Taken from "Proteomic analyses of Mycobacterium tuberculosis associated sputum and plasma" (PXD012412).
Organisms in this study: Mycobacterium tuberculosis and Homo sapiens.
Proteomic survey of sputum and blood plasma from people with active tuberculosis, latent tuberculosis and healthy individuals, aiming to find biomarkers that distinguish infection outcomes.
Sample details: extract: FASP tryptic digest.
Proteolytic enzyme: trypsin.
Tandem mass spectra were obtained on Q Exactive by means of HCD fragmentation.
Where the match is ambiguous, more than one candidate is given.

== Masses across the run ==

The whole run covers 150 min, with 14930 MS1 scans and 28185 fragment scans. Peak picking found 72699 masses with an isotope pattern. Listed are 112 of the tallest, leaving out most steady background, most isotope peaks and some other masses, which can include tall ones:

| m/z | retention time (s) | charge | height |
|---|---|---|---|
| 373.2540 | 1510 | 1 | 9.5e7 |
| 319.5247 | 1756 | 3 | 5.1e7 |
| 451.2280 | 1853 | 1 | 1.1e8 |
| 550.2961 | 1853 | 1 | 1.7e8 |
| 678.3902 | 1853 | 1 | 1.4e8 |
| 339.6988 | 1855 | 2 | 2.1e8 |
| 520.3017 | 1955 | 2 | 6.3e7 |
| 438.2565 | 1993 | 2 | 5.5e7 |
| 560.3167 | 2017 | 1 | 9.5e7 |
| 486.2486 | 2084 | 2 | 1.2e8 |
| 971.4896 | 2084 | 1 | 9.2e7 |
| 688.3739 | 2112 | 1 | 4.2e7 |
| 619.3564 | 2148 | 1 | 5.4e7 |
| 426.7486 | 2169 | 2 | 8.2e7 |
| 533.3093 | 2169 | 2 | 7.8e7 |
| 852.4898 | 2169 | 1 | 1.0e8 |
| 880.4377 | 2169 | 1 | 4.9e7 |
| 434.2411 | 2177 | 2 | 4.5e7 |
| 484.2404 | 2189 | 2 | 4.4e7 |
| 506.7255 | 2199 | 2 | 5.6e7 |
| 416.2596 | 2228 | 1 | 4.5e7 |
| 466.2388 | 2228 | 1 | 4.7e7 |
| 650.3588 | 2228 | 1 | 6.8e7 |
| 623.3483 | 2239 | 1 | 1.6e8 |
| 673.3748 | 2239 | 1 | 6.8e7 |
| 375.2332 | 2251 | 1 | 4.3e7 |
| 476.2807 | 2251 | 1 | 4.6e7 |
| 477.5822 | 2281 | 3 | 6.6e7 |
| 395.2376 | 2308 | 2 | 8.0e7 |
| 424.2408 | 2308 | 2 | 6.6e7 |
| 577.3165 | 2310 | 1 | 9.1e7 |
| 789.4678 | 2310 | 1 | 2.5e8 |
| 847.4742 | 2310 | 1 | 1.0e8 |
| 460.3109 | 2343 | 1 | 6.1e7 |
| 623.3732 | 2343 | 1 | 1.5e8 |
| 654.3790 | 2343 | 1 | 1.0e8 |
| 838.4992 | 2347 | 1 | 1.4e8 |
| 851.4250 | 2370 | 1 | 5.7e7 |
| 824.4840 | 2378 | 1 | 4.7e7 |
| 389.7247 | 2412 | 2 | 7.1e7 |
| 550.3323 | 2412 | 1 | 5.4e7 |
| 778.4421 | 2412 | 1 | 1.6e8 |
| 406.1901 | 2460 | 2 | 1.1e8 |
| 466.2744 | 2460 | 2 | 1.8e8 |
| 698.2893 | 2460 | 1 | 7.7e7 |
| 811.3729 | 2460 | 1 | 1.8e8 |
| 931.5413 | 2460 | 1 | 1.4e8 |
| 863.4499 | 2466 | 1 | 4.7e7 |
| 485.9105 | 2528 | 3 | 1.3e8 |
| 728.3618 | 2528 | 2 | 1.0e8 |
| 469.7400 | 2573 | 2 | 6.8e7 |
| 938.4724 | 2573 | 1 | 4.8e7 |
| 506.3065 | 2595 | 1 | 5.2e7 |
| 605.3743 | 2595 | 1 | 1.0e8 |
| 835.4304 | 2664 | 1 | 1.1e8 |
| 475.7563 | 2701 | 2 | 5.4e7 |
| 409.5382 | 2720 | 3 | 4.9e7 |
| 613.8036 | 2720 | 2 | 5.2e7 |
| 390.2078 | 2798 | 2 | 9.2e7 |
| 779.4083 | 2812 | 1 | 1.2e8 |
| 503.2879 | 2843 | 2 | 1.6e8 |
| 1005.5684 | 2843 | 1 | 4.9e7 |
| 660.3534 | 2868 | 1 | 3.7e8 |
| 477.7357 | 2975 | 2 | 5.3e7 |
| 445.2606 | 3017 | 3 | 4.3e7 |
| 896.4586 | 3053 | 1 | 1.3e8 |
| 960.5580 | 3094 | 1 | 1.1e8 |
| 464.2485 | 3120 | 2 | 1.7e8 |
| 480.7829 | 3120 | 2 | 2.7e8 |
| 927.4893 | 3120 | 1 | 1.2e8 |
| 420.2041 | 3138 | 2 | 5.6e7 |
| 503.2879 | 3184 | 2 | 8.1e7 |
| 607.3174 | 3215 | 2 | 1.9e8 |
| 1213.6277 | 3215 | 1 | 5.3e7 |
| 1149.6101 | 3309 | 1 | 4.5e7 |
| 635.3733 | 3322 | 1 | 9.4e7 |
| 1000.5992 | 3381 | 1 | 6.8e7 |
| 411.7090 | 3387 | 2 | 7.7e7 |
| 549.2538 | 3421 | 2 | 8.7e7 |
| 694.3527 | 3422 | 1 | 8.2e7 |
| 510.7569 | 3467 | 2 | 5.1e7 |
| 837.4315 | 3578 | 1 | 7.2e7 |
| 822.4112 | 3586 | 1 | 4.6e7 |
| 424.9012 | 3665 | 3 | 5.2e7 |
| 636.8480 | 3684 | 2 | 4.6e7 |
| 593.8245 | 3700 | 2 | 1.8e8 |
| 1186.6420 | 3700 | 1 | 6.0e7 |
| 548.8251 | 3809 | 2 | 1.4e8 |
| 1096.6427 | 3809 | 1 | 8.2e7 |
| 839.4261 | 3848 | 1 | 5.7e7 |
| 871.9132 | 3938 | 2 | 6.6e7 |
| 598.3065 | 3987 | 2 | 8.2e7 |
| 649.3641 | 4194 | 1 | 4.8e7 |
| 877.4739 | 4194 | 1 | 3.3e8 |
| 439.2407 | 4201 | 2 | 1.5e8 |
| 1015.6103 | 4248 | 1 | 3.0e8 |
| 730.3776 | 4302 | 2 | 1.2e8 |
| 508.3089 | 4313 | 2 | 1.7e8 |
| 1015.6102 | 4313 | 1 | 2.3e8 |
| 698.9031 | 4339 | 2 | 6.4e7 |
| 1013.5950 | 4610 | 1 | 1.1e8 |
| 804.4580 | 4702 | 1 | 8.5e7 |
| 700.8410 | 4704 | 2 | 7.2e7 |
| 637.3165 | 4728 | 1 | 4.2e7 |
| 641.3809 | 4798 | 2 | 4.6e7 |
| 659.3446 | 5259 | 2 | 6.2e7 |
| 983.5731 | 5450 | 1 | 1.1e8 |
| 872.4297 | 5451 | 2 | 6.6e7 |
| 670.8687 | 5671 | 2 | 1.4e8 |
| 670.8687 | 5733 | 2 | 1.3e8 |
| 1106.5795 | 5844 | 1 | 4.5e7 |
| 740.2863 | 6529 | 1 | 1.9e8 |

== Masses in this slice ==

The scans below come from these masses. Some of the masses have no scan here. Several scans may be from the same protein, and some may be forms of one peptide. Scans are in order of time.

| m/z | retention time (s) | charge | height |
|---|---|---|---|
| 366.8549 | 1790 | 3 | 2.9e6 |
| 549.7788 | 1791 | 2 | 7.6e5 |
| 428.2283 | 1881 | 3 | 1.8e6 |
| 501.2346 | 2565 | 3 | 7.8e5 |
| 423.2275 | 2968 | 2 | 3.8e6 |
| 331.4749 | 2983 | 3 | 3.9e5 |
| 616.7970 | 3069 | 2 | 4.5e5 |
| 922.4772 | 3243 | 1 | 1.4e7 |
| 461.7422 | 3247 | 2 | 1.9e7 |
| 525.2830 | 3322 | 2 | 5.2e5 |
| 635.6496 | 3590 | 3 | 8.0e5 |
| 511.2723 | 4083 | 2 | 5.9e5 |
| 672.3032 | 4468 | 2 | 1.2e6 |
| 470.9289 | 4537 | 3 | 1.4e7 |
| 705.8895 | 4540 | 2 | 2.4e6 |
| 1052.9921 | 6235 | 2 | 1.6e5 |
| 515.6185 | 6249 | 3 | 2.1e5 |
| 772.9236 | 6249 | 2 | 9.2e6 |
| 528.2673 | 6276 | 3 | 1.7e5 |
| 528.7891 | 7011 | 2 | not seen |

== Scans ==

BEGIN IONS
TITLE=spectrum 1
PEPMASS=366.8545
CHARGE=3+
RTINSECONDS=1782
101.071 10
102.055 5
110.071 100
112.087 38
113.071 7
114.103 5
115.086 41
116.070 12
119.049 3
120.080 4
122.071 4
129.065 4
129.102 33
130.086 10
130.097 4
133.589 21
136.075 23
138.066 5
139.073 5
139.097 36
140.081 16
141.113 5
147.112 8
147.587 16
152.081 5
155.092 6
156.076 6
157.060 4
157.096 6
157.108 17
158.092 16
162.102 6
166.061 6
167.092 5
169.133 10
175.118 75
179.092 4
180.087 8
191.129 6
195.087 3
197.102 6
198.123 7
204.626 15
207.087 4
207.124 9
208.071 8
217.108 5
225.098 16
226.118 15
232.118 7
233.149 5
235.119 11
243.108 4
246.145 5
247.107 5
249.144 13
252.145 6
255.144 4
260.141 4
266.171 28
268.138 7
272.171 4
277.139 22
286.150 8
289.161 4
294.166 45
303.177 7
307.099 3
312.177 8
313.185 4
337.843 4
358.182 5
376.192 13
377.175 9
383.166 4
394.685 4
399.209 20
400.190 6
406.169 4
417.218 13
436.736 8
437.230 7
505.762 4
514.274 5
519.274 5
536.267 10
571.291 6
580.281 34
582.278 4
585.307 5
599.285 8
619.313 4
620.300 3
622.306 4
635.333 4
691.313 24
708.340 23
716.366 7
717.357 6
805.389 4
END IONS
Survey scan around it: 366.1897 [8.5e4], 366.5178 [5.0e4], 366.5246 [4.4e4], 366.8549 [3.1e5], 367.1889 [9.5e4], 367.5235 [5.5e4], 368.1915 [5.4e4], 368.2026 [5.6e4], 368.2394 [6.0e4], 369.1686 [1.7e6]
Marked peaks: {"175.12": "y_1 +R", "303.18": "y_2 +Q", "417.22": "y_3 +N", "580.28": "y_4 +Y", "708.34": "y_5 +Q", "805.39": "y_6 +P", "294.17": "b_2 +RH", "147.59": "b_2(2+)", "519.27": "b_4 +PQ", "260.14": "b_4(2+)", "157.11": "y_1-H2O", "158.09": "y_1-NH3", "286.15": "y_2-NH3", "399.21": "y_3-H2O", "400.19": "y_3-NH3", "691.31": "y_5-NH3", "394.69": "y_6-NH3(2+)", "277.14": "b_2-NH3", "139.07": "b_2-NH3(2+)", "266.17": "a_2", "198.12": "int. PQ-CO", "207.12": "int. HP-CO", "226.12": "int. PQ", "235.12": "int. HP", "243.11": "int. NQ", "406.17": "int. QYN", "101.07": "imm Q", "110.07": "imm H", "112.09": "imm R-NH3", "136.08": "imm Y"}
Putative peptide: RHPQYNQR
Certainty: very high
From: Cathepsin G (CTSG, P08311)

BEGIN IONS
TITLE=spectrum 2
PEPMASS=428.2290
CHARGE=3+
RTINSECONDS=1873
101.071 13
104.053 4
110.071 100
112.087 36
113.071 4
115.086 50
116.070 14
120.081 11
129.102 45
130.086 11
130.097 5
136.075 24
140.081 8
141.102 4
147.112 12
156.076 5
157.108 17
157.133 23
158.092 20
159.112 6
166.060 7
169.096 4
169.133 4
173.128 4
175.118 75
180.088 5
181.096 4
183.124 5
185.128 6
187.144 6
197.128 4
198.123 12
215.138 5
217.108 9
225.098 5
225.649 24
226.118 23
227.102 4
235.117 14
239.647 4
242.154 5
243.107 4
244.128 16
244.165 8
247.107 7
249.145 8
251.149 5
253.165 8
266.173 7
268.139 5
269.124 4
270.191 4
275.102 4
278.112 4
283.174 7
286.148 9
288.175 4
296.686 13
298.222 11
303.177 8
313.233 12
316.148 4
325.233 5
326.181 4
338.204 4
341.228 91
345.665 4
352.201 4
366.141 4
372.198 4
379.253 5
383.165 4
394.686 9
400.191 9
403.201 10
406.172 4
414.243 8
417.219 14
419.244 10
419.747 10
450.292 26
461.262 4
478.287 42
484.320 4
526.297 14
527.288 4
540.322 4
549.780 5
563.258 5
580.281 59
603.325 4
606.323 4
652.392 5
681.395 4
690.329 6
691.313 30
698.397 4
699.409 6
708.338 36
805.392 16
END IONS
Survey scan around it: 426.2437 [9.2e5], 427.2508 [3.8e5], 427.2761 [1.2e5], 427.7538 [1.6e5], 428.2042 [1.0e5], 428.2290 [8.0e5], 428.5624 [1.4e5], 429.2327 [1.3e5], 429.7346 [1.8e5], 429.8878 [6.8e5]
Relative to scan 1, the neutral mass is about 184.12 Da heavier. Shared peaks include that scan's y_1, y_2, y_3, y_4, y_5 and y_6. Shifted by that mass, divided by the ion's charge: that scan's b_2 to 478.29 (b_4 here), b_2(2+) to 239.65 (b_4(2+) here), b_4(2+) to 352.20 (b_6(2+) here).
Marked peaks: {"175.12": "y_1 +R", "303.18": "y_2 +Q", "417.22": "y_3 +N", "580.28": "y_4 +Y", "708.34": "y_5 +Q", "805.39": "y_6 +P", "403.20": "y_6(2+)", "549.78": "y_8(2+) +RH", "606.32": "y_9(2+) +I", "185.13": "b_2 +AI", "341.23": "b_3 +R", "478.29": "b_4 +H", "239.65": "b_4(2+)", "288.18": "b_5(2+) +P", "352.20": "b_6(2+) +Q", "157.11": "y_1-H2O", "158.09": "y_1-NH3", "286.15": "y_2-NH3", "400.19": "y_3-NH3", "563.26": "y_4-NH3", "691.31": "y_5-NH3", "394.69": "y_6-NH3(2+)", "461.26": "b_4-NH3", "157.13": "a_2", "313.23": "a_3", "450.29": "a_4", "198.12": "int. PQ-CO", "226.12": "int. PQ", "235.12": "int. HP", "243.11": "int. NQ", "270.19": "int. IR", "278.11": "int. YN", "406.17": "int. QYN", "101.07": "imm Q", "110.07": "imm H", "112.09": "imm R-NH3", "136.08": "imm Y"}
Putative peptide: AIRHPQYNQR
Certainty: very high
From: Cathepsin G (CTSG, P08311)

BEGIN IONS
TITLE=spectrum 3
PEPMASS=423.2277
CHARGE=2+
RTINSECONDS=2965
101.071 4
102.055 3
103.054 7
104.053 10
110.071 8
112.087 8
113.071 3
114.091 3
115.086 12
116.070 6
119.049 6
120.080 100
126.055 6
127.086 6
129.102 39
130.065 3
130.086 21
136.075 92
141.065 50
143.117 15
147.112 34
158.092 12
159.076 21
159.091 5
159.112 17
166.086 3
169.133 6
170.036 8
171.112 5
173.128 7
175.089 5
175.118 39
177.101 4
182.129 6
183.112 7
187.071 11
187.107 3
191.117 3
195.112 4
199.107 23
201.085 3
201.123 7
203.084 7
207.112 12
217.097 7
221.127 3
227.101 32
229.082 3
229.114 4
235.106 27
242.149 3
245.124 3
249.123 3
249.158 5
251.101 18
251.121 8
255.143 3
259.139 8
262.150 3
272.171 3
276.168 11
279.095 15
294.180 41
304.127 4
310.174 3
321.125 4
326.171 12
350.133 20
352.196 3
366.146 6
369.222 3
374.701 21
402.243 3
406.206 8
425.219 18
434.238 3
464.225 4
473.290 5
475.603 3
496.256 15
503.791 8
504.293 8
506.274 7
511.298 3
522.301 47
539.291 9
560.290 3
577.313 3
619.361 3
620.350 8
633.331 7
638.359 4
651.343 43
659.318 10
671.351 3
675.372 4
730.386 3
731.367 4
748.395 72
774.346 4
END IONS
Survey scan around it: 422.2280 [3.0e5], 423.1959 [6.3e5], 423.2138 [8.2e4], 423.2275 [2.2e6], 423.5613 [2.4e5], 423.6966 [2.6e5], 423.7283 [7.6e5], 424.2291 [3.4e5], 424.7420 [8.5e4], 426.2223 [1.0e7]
Marked peaks: {"175.12": "y_1 +R", "276.17": "y_2 +T", "522.30": "y_4 +VF", "651.34": "y_5 +E", "748.40": "y_6 +P", "374.70": "y_6(2+)", "195.11": "b_2 +PP", "158.09": "y_1-NH3", "259.14": "y_2-NH3", "406.21": "y_3-NH3", "504.29": "y_4-H2O", "633.33": "y_5-H2O", "730.39": "y_6-H2O", "731.37": "y_6-NH3", "177.10": "b_2-H2O", "326.17": "int. PEV", "102.06": "imm E", "112.09": "imm R-NH3", "120.08": "imm F"}
Putative peptide: PPEVFTR
Certainty: very high
From: Cathepsin G (CTSG, P08311)

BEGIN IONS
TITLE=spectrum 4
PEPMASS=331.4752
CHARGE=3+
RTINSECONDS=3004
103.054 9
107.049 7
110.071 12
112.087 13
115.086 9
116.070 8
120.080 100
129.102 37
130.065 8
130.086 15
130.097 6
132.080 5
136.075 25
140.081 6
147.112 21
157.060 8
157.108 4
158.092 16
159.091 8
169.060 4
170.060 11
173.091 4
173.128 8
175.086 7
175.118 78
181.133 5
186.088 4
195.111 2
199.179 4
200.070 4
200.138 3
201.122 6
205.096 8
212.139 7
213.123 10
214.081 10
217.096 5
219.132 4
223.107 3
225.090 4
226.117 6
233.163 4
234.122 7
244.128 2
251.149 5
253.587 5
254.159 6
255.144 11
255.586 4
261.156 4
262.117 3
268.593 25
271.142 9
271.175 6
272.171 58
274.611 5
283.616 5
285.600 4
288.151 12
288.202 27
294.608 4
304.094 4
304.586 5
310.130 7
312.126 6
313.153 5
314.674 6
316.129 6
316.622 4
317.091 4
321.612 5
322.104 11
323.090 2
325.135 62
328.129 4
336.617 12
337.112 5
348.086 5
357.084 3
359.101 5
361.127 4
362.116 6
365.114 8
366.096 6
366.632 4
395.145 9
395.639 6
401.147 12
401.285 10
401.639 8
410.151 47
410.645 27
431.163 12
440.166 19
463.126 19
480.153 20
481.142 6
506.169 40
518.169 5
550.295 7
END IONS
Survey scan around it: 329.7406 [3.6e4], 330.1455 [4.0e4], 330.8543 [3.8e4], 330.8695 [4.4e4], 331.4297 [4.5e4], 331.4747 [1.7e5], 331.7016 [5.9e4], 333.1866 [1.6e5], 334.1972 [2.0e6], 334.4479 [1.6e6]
Marked peaks: {"175.12": "y_1 +R", "272.17": "y_2 +P", "294.61": "y_4(2+) +YD(ca)", "366.63": "y_6(2+) +GS", "440.17": "y_7(2+) +F", "261.16": "b_2 +IF", "157.11": "y_1-H2O", "158.09": "y_1-NH3", "254.16": "y_2-H2O", "255.14": "y_2-NH3", "285.60": "y_4-H2O(2+)", "431.16": "y_7-H2O(2+)", "233.16": "a_2", "112.09": "imm R-NH3", "120.08": "imm F", "136.08": "imm Y"}
Putative peptide: IFGSYDPR, carrying a calcium ion in place of two protons (+37.947 Da) at an undetermined site
Certainty: high
From: Cathepsin G (CTSG, P08311)

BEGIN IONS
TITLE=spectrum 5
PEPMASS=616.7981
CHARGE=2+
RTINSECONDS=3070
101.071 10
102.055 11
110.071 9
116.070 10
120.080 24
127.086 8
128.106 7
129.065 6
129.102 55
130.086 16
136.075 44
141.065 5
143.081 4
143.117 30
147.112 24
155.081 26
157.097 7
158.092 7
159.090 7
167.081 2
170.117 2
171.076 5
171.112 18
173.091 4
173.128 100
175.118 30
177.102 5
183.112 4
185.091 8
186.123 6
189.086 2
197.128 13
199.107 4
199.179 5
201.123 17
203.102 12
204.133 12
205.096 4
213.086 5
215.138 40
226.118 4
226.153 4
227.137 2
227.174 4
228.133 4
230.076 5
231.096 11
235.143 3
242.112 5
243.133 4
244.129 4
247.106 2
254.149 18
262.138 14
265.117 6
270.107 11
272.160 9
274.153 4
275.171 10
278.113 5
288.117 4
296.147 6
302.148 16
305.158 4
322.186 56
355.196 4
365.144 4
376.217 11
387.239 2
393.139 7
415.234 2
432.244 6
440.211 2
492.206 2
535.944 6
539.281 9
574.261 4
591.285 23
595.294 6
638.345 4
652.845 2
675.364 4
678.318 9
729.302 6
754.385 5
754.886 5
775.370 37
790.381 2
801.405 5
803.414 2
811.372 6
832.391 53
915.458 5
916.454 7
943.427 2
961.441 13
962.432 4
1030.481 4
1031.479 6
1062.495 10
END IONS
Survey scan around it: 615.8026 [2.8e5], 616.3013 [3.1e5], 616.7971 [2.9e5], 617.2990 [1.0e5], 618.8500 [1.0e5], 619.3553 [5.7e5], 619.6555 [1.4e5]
Marked peaks: {"175.12": "y_1 +R", "322.19": "y_2 +F", "591.29": "y_5 +PGD", "678.32": "y_6 +S", "775.37": "y_7 +P", "832.39": "y_8 +G", "961.44": "y_9 +E", "171.11": "b_2 +GL", "272.16": "b_3 +T", "158.09": "y_1-NH3", "305.16": "y_2-NH3", "574.26": "y_5-NH3", "943.43": "y_9-H2O", "254.15": "b_3-H2O", "440.21": "b_5-H2O", "143.12": "a_2", "242.11": "int. GPS", "270.11": "int. PGD", "288.12": "int. TEG", "102.06": "imm E", "120.08": "imm F"}
Putative peptide: GLTEGPSPGDFR
Certainty: very high
From: Pulmonary surfactant-associated protein A1 (SFTPA1, Q8IWL2) (or a close relative)

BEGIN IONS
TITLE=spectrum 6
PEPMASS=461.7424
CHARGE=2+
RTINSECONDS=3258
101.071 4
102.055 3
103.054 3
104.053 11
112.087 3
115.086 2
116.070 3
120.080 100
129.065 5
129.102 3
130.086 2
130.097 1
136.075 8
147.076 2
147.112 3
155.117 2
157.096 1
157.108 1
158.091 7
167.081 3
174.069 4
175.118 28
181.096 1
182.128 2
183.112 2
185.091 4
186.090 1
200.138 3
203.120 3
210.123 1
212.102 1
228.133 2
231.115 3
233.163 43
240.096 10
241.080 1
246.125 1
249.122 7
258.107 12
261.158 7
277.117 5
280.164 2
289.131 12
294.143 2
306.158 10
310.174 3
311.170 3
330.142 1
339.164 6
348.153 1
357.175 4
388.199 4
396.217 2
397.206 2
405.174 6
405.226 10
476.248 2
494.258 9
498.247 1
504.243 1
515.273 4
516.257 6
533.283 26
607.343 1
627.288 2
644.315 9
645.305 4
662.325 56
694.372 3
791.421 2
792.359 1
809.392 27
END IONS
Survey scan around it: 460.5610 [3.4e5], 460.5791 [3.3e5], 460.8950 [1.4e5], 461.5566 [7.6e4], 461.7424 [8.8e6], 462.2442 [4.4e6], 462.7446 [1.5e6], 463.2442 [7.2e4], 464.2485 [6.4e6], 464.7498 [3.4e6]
Marked peaks: {"175.12": "y_1 +R", "306.16": "y_2 +M", "405.23": "y_3 +V", "533.28": "y_4 +Q", "662.33": "y_5 +E", "809.39": "y_6 +F", "261.16": "b_2 +LF", "157.11": "y_1-H2O", "158.09": "y_1-NH3", "289.13": "y_2-NH3", "388.20": "y_3-NH3", "515.27": "y_4-H2O", "516.26": "y_4-NH3", "644.32": "y_5-H2O", "645.31": "y_5-NH3", "792.36": "y_6-NH3", "233.16": "a_2", "200.14": "int. QV-CO", "203.12": "int. VM-CO", "228.13": "int. QV", "231.12": "int. VM", "240.10": "int. EQ-H2O", "249.12": "int. FE-CO", "258.11": "int. EQ", "277.12": "int. FE", "339.16": "int. EQV-H2O", "357.18": "int. EQV", "405.17": "int. FEQ", "504.24": "int. FEQV", "101.07": "imm Q", "102.06": "imm E", "104.05": "imm M", "112.09": "imm R-NH3", "120.08": "imm F"}
Putative peptide: LFEQVMR
Certainty: very high
From: Myeloperoxidase (MPO, P05164)

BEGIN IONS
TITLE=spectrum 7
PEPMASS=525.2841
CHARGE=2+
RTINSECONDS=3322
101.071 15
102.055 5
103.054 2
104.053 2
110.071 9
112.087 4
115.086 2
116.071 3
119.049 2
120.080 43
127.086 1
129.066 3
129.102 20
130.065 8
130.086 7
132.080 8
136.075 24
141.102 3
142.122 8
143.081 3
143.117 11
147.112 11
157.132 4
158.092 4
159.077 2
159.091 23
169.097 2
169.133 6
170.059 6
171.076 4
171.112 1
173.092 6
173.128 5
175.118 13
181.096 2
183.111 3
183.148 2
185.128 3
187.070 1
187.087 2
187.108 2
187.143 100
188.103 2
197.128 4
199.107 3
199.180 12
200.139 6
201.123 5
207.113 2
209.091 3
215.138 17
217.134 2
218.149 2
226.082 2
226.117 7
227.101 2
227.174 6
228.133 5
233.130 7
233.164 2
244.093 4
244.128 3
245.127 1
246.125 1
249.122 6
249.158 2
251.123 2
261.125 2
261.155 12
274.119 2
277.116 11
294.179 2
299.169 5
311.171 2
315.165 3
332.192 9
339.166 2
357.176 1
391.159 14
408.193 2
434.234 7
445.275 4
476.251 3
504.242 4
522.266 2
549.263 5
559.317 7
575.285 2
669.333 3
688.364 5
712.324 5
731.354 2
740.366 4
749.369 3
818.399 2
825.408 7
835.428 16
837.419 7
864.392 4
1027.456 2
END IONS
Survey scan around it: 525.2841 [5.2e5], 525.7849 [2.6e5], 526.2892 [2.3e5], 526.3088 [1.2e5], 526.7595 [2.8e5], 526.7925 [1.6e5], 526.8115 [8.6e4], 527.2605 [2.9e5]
Marked peaks: {"147.11": "y_1 +K", "261.16": "y_2 +N", "332.19": "y_3 +A", "445.28": "y_4 +L", "559.32": "y_5 +N", "688.36": "y_6 +E", "835.43": "y_7 +F", "215.14": "b_2 +TI", "129.10": "y_1-H2O", "130.09": "y_1-NH3", "244.13": "y_2-NH3", "315.17": "y_3-NH3", "818.40": "y_7-NH3", "197.13": "b_2-H2O", "187.14": "a_2", "299.17": "int. NLA", "339.17": "int. ENL-H2O", "357.18": "int. ENL", "391.16": "int. FEN", "504.24": "int. IFEN", "102.06": "imm E", "120.08": "imm F"}
Putative peptide: TIFENLANK
Certainty: very high
From: Serotransferrin (TF, P02787)

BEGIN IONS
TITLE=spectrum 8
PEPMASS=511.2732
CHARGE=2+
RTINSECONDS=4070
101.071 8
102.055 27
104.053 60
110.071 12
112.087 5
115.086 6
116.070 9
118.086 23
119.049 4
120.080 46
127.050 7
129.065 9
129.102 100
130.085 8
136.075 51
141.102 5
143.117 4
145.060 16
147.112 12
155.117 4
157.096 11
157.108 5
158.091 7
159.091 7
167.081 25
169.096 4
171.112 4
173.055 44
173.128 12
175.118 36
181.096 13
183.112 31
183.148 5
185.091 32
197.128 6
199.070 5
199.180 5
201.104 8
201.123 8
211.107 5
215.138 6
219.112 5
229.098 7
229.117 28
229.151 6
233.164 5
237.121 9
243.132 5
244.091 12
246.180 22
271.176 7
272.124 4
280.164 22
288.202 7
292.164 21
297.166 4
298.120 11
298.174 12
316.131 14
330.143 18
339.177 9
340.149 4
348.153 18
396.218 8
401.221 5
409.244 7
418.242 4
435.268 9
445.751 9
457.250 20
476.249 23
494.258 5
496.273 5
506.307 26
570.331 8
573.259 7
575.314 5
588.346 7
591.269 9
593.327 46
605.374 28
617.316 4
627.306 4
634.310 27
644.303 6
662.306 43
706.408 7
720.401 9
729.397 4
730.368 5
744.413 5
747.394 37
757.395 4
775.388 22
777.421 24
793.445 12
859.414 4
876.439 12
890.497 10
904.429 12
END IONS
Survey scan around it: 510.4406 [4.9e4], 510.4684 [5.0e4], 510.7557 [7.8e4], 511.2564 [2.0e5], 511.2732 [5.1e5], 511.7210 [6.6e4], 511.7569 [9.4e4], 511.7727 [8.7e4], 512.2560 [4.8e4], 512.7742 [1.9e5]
Marked peaks: {"118.09": "y_1 +V", "246.18": "y_2 +K", "409.24": "y_3 +Y", "496.27": "y_4 +S", "593.33": "y_5 +P", "297.17": "y_5(2+)", "706.41": "y_6 +L", "793.45": "y_7 +S", "890.50": "y_8 +P", "445.75": "y_8(2+)", "229.10": "b_2 +MP", "316.13": "b_3 +S", "229.15": "y_2-NH3", "575.31": "y_5-H2O", "298.12": "b_3-H2O", "201.10": "a_2", "280.16": "int. PSL-H2O", "298.17": "int. PSL", "330.14": "int. PSY-H2O", "348.15": "int. PSY", "476.25": "int. PSYK", "104.05": "imm M", "136.08": "imm Y"}
Putative peptide: MPSLPSYKV
Certainty: very high
From: Transketolase (TKT, P29401)

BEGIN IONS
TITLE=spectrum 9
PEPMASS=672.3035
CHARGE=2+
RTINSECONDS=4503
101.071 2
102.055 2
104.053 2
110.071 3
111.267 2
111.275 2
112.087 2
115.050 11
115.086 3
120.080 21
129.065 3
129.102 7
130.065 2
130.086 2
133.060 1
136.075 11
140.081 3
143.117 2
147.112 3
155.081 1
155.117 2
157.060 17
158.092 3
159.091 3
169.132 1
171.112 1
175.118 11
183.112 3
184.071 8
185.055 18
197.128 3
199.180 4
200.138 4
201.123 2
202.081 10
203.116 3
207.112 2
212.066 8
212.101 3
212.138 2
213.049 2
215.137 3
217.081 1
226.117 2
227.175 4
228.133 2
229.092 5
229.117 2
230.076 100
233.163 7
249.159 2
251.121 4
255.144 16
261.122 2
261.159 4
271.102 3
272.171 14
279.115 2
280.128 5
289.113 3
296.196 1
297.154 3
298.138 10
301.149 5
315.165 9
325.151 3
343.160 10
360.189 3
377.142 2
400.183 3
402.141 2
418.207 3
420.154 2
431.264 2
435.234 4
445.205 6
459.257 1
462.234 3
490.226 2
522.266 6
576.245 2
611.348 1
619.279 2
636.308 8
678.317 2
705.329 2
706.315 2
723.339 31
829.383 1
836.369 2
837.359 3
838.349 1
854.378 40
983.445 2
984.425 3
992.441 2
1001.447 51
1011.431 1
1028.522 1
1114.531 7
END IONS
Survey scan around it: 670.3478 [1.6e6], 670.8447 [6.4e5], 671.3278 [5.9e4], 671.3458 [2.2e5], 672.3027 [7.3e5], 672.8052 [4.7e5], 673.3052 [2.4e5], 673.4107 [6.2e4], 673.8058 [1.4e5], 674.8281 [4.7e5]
Marked peaks: {"175.12": "y_1 +R", "272.17": "y_2 +P", "435.23": "y_3 +Y", "522.27": "y_4 +S", "636.31": "y_5 +N", "723.34": "y_6 +S", "854.38": "y_7 +M", "1001.45": "y_8 +F", "1114.53": "y_9 +I", "230.08": "b_2 +NN(deam)", "343.16": "b_3 +I", "490.23": "b_4 +F", "158.09": "y_1-NH3", "255.14": "y_2-NH3", "418.21": "y_3-NH3", "619.28": "y_5-NH3", "705.33": "y_6-H2O", "706.32": "y_6-NH3", "836.37": "y_7-H2O", "837.36": "y_7-NH3", "984.43": "y_8-NH3", "212.07": "b_2-H2O", "213.05": "b_2-NH3", "325.15": "b_3-H2O", "202.08": "a_2", "315.17": "a_3", "462.23": "a_4", "201.12": "int. N(deam)I-CO", "229.12": "int. N(deam)I", "233.16": "int. IF-CO", "251.12": "int. FM-CO", "261.12": "int. YP", "261.16": "int. IF", "271.10": "int. SNS-H2O", "279.12": "int. FM", "289.11": "int. SNS", "420.15": "int. MSNS", "104.05": "imm M", "112.09": "imm R-NH3", "120.08": "imm F", "136.08": "imm Y"}
Putative peptide: NN(deam)IFMSNSYPR
Certainty: low
Next best: N(deam)NIFMSNSYPR (very low)
From: Myeloperoxidase (MPO, P05164)

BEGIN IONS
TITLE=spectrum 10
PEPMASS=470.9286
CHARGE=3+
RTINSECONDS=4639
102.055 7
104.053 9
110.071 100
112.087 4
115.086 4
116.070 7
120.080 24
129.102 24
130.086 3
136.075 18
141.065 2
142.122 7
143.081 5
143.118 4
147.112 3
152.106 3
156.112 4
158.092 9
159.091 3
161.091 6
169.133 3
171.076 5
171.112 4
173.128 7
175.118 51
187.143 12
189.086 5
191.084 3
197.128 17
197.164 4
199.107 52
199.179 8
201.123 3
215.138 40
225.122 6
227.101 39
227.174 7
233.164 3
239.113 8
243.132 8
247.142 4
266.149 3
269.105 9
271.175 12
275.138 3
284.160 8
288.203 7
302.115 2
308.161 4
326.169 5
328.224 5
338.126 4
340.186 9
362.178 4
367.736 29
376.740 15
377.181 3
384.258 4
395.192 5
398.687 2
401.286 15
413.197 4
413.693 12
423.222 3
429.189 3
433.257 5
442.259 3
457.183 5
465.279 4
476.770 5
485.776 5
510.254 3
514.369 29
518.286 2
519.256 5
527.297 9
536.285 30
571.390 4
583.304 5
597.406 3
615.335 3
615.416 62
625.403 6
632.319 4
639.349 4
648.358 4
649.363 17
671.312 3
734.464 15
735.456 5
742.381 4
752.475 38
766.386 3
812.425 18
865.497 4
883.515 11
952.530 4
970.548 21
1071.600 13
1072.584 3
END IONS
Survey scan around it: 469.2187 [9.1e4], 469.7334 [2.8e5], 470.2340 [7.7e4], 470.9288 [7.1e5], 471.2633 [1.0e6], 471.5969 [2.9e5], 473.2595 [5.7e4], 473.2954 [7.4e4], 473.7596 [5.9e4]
Marked peaks: {"175.12": "y_1 +R", "288.20": "y_2 +L", "401.29": "y_3 +L", "514.37": "y_4 +L", "615.42": "y_5 +T", "752.48": "y_6 +H", "376.74": "y_6(2+)", "883.52": "y_7 +M", "442.26": "y_7(2+)", "970.55": "y_8 +S", "485.78": "y_8(2+)", "1071.60": "y_9 +T", "227.10": "b_2 +PE", "340.19": "b_3 +L", "398.69": "b_7(2+)", "158.09": "y_1-NH3", "271.18": "y_2-NH3", "384.26": "y_3-NH3", "597.41": "y_5-H2O", "734.46": "y_6-H2O", "367.74": "y_6-H2O(2+)", "865.50": "y_7-H2O", "433.26": "y_7-H2O(2+)", "952.53": "y_8-H2O", "476.77": "y_8-H2O(2+)", "527.30": "y_9-H2O(2+)", "648.36": "y_11-H2O(2+)", "423.22": "b_4-H2O", "510.25": "b_5-H2O", "199.11": "a_2", "161.09": "int. TS-CO", "171.08": "int. TS-H2O", "187.14": "int. LT-CO", "189.09": "int. TS", "197.13": "int. LT-H2O", "199.18": "int. LL-CO", "215.14": "int. LT", "225.12": "int. EL-H2O", "227.17": "int. LL", "239.11": "int. HT", "243.13": "int. EL", "269.11": "int. MH", "328.22": "int. TLL", "457.18": "int. TSMH", "465.28": "int. HTLL", "102.06": "imm E", "104.05": "imm M", "110.07": "imm H", "112.09": "imm R-NH3"}
Putative peptide: PELTSMHTLLLR
Certainty: very high
From: Myeloperoxidase (MPO, P05164)

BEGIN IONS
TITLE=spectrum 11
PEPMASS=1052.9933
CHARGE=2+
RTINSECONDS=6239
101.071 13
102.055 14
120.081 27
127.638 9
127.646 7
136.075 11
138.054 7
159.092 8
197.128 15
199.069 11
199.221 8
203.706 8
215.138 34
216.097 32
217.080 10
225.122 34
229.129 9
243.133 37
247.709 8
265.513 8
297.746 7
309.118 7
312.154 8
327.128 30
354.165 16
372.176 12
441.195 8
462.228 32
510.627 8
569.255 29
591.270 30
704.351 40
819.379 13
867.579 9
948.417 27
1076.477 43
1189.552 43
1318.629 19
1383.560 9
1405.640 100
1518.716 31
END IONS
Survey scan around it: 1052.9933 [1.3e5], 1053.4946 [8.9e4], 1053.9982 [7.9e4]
Marked peaks: {"462.23": "y_4", "591.27": "y_5 +E", "704.35": "y_6 +L", "819.38": "y_7 +D", "948.42": "y_8 +E", "1076.48": "y_9 +Q", "1189.55": "y_10 +L", "1405.64": "y_12 +SE", "1518.72": "y_13 +I", "243.13": "b_2 +EL", "372.18": "b_3 +E", "229.13": "y_2-NH3", "225.12": "b_2-H2O", "354.17": "b_3-H2O", "441.20": "b_4-H2O", "569.26": "b_5-H2O", "102.06": "a_1", "215.14": "a_2", "199.07": "int. ES-H2O", "216.10": "int. SQ", "217.08": "int. ES", "101.07": "imm Q"}
Putative peptide: ELESQISELQEDLESERA
Certainty: very high
From: Myosin-9 (MYH9, P35579)

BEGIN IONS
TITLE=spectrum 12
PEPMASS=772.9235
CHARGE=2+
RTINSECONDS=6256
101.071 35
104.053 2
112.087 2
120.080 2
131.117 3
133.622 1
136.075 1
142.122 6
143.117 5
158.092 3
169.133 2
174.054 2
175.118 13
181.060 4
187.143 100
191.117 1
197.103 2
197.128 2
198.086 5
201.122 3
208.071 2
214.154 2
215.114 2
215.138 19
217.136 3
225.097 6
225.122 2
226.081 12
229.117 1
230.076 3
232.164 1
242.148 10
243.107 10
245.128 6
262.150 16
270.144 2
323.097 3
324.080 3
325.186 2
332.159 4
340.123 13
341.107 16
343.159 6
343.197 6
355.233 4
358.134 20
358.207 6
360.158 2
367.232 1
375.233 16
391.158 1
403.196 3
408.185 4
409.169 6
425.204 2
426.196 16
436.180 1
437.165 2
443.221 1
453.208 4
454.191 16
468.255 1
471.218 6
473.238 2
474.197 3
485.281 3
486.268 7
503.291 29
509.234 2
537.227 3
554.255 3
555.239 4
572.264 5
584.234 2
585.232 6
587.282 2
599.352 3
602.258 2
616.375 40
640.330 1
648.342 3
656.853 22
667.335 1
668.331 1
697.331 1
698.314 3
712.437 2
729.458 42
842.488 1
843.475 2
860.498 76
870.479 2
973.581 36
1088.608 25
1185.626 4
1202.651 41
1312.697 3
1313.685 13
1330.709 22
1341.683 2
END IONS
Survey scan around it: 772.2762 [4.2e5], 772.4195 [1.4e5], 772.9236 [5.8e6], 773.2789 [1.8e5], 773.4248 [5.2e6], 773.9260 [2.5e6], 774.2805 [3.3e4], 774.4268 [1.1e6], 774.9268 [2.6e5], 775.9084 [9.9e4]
Marked peaks: {"175.12": "y_1 +R", "262.15": "y_2 +S", "375.23": "y_3 +L", "503.29": "y_4 +Q", "616.38": "y_5 +L", "729.46": "y_6 +L", "860.50": "y_7 +M", "973.58": "y_8 +I", "1088.61": "y_9 +D", "1202.65": "y_10 +N", "1330.71": "y_11 +Q", "215.14": "b_2 +TI", "343.20": "b_3 +Q", "572.26": "b_5 +ND", "158.09": "y_1-NH3", "358.21": "y_3-NH3", "485.28": "y_4-H2O", "486.27": "y_4-NH3", "599.35": "y_5-NH3", "712.44": "y_6-NH3", "842.49": "y_7-H2O", "843.48": "y_7-NH3", "1185.63": "y_10-NH3", "1312.70": "y_11-H2O", "1313.69": "y_11-NH3", "656.85": "y_11-H2O(2+)", "197.13": "b_2-H2O", "325.19": "b_3-H2O", "554.26": "b_5-H2O", "555.24": "b_5-NH3", "667.34": "b_6-H2O", "187.14": "a_2", "201.12": "int. LS", "214.15": "int. IQ-CO", "215.11": "int. QN-CO", "217.14": "int. IM-CO", "229.12": "int. DI", "230.08": "int. ND", "242.15": "int. IQ", "243.11": "int. QN", "245.13": "int. IM", "343.16": "int. NDI", "355.23": "int. LLQ", "358.13": "int. QND", "360.16": "int. DIM", "471.22": "int. IQND", "473.24": "int. DIML", "474.20": "int. NDIM", "101.07": "imm Q", "104.05": "imm M", "112.09": "imm R-NH3"}
Putative peptide: TIQNDIMLLQLSR
Certainty: very high
From: Cathepsin G (CTSG, P08311)

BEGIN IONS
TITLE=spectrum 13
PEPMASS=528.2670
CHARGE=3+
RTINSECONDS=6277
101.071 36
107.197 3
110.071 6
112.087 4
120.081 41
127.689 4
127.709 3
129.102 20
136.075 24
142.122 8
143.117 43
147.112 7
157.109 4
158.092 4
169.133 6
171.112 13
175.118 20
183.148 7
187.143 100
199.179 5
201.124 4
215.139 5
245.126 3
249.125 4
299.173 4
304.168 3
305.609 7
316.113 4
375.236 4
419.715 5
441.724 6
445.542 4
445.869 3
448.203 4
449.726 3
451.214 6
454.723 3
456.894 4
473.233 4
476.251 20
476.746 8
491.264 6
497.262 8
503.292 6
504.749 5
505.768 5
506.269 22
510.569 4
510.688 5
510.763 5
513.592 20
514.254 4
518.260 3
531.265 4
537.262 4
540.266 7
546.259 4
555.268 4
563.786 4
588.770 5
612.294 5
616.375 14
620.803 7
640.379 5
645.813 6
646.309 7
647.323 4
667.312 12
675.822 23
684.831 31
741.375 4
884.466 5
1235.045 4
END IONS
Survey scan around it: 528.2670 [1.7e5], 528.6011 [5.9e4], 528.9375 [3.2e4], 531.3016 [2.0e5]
Marked peaks: no ion series assigned
Putative peptide: none found

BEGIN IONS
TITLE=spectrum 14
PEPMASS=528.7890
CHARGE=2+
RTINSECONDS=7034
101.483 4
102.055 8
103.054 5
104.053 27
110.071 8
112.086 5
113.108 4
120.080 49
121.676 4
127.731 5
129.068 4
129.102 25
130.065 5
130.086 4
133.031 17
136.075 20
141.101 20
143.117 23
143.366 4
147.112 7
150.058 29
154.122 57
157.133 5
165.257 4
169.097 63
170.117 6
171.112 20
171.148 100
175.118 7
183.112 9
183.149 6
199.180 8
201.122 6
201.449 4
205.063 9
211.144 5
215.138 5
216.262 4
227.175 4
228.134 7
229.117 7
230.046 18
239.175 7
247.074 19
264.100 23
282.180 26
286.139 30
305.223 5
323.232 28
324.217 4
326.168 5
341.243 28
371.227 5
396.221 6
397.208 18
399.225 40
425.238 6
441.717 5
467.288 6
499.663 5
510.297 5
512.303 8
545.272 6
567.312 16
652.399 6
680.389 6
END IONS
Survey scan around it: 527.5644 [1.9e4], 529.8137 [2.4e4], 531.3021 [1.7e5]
Marked peaks: {"150.06": "y_1 +M", "264.10": "y_2 +N", "545.27": "y_5 +PAL", "171.11": "b_2 +IG", "399.23": "b_4 +LD", "512.30": "b_5 +L", "680.39": "b_7 +PA", "247.07": "y_2-NH3", "143.12": "a_2", "371.23": "a_4", "652.40": "a_7", "282.18": "int. LPA", "286.14": "int. GLD", "326.17": "int. DLP", "396.22": "int. PALN", "397.21": "int. DLPA", "104.05": "imm M"}
Putative peptide: IGLDLPALNM
Certainty: very high
From: Myeloperoxidase (MPO, P05164)

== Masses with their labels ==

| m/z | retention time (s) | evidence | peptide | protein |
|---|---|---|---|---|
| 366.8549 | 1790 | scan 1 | RHPQYNQR | CTSG |
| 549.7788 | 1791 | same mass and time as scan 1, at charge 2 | RHPQYNQR | CTSG |
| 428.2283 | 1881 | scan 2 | AIRHPQYNQR | CTSG |
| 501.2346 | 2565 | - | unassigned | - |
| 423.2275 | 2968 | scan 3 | PPEVFTR | CTSG |
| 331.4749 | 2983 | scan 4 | IFGSYDPR with a calcium ion in place of two protons (+37.947 Da); the site is not settled | CTSG |
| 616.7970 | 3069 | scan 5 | GLTEGPSPGDFR | SFTPA1 (or a close relative) |
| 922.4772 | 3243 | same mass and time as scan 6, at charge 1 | LFEQVMR | MPO |
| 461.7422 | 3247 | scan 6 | LFEQVMR | MPO |
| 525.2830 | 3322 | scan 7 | TIFENLANK | TF |
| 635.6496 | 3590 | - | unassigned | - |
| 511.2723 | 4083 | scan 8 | MPSLPSYKV | TKT |
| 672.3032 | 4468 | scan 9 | NN(deam)IFMSNSYPR (site uncertain) | MPO |
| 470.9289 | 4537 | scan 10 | PELTSMHTLLLR | MPO |
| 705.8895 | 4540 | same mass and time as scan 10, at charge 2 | PELTSMHTLLLR | MPO |
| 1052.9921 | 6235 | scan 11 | ELESQISELQEDLESERA | MYH9 |
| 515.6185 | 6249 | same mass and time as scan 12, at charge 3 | TIQNDIMLLQLSR | CTSG |
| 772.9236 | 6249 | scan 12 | TIQNDIMLLQLSR | CTSG |
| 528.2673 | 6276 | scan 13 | unassigned | - |
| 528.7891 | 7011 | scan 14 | IGLDLPALNM | MPO |

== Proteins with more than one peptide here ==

- Scans 1, 2, 3, 4 and 12: 5 peptides of Cathepsin G (CTSG, P08311). These scans cover residues 94-116, 175-182 and 224-230 of its 255 residues.
- Scans 6, 9, 10 and 14: 4 peptides of Myeloperoxidase (MPO, P05164). These scans cover residues 410-421, 572-588 and 715-725 of its 745 residues.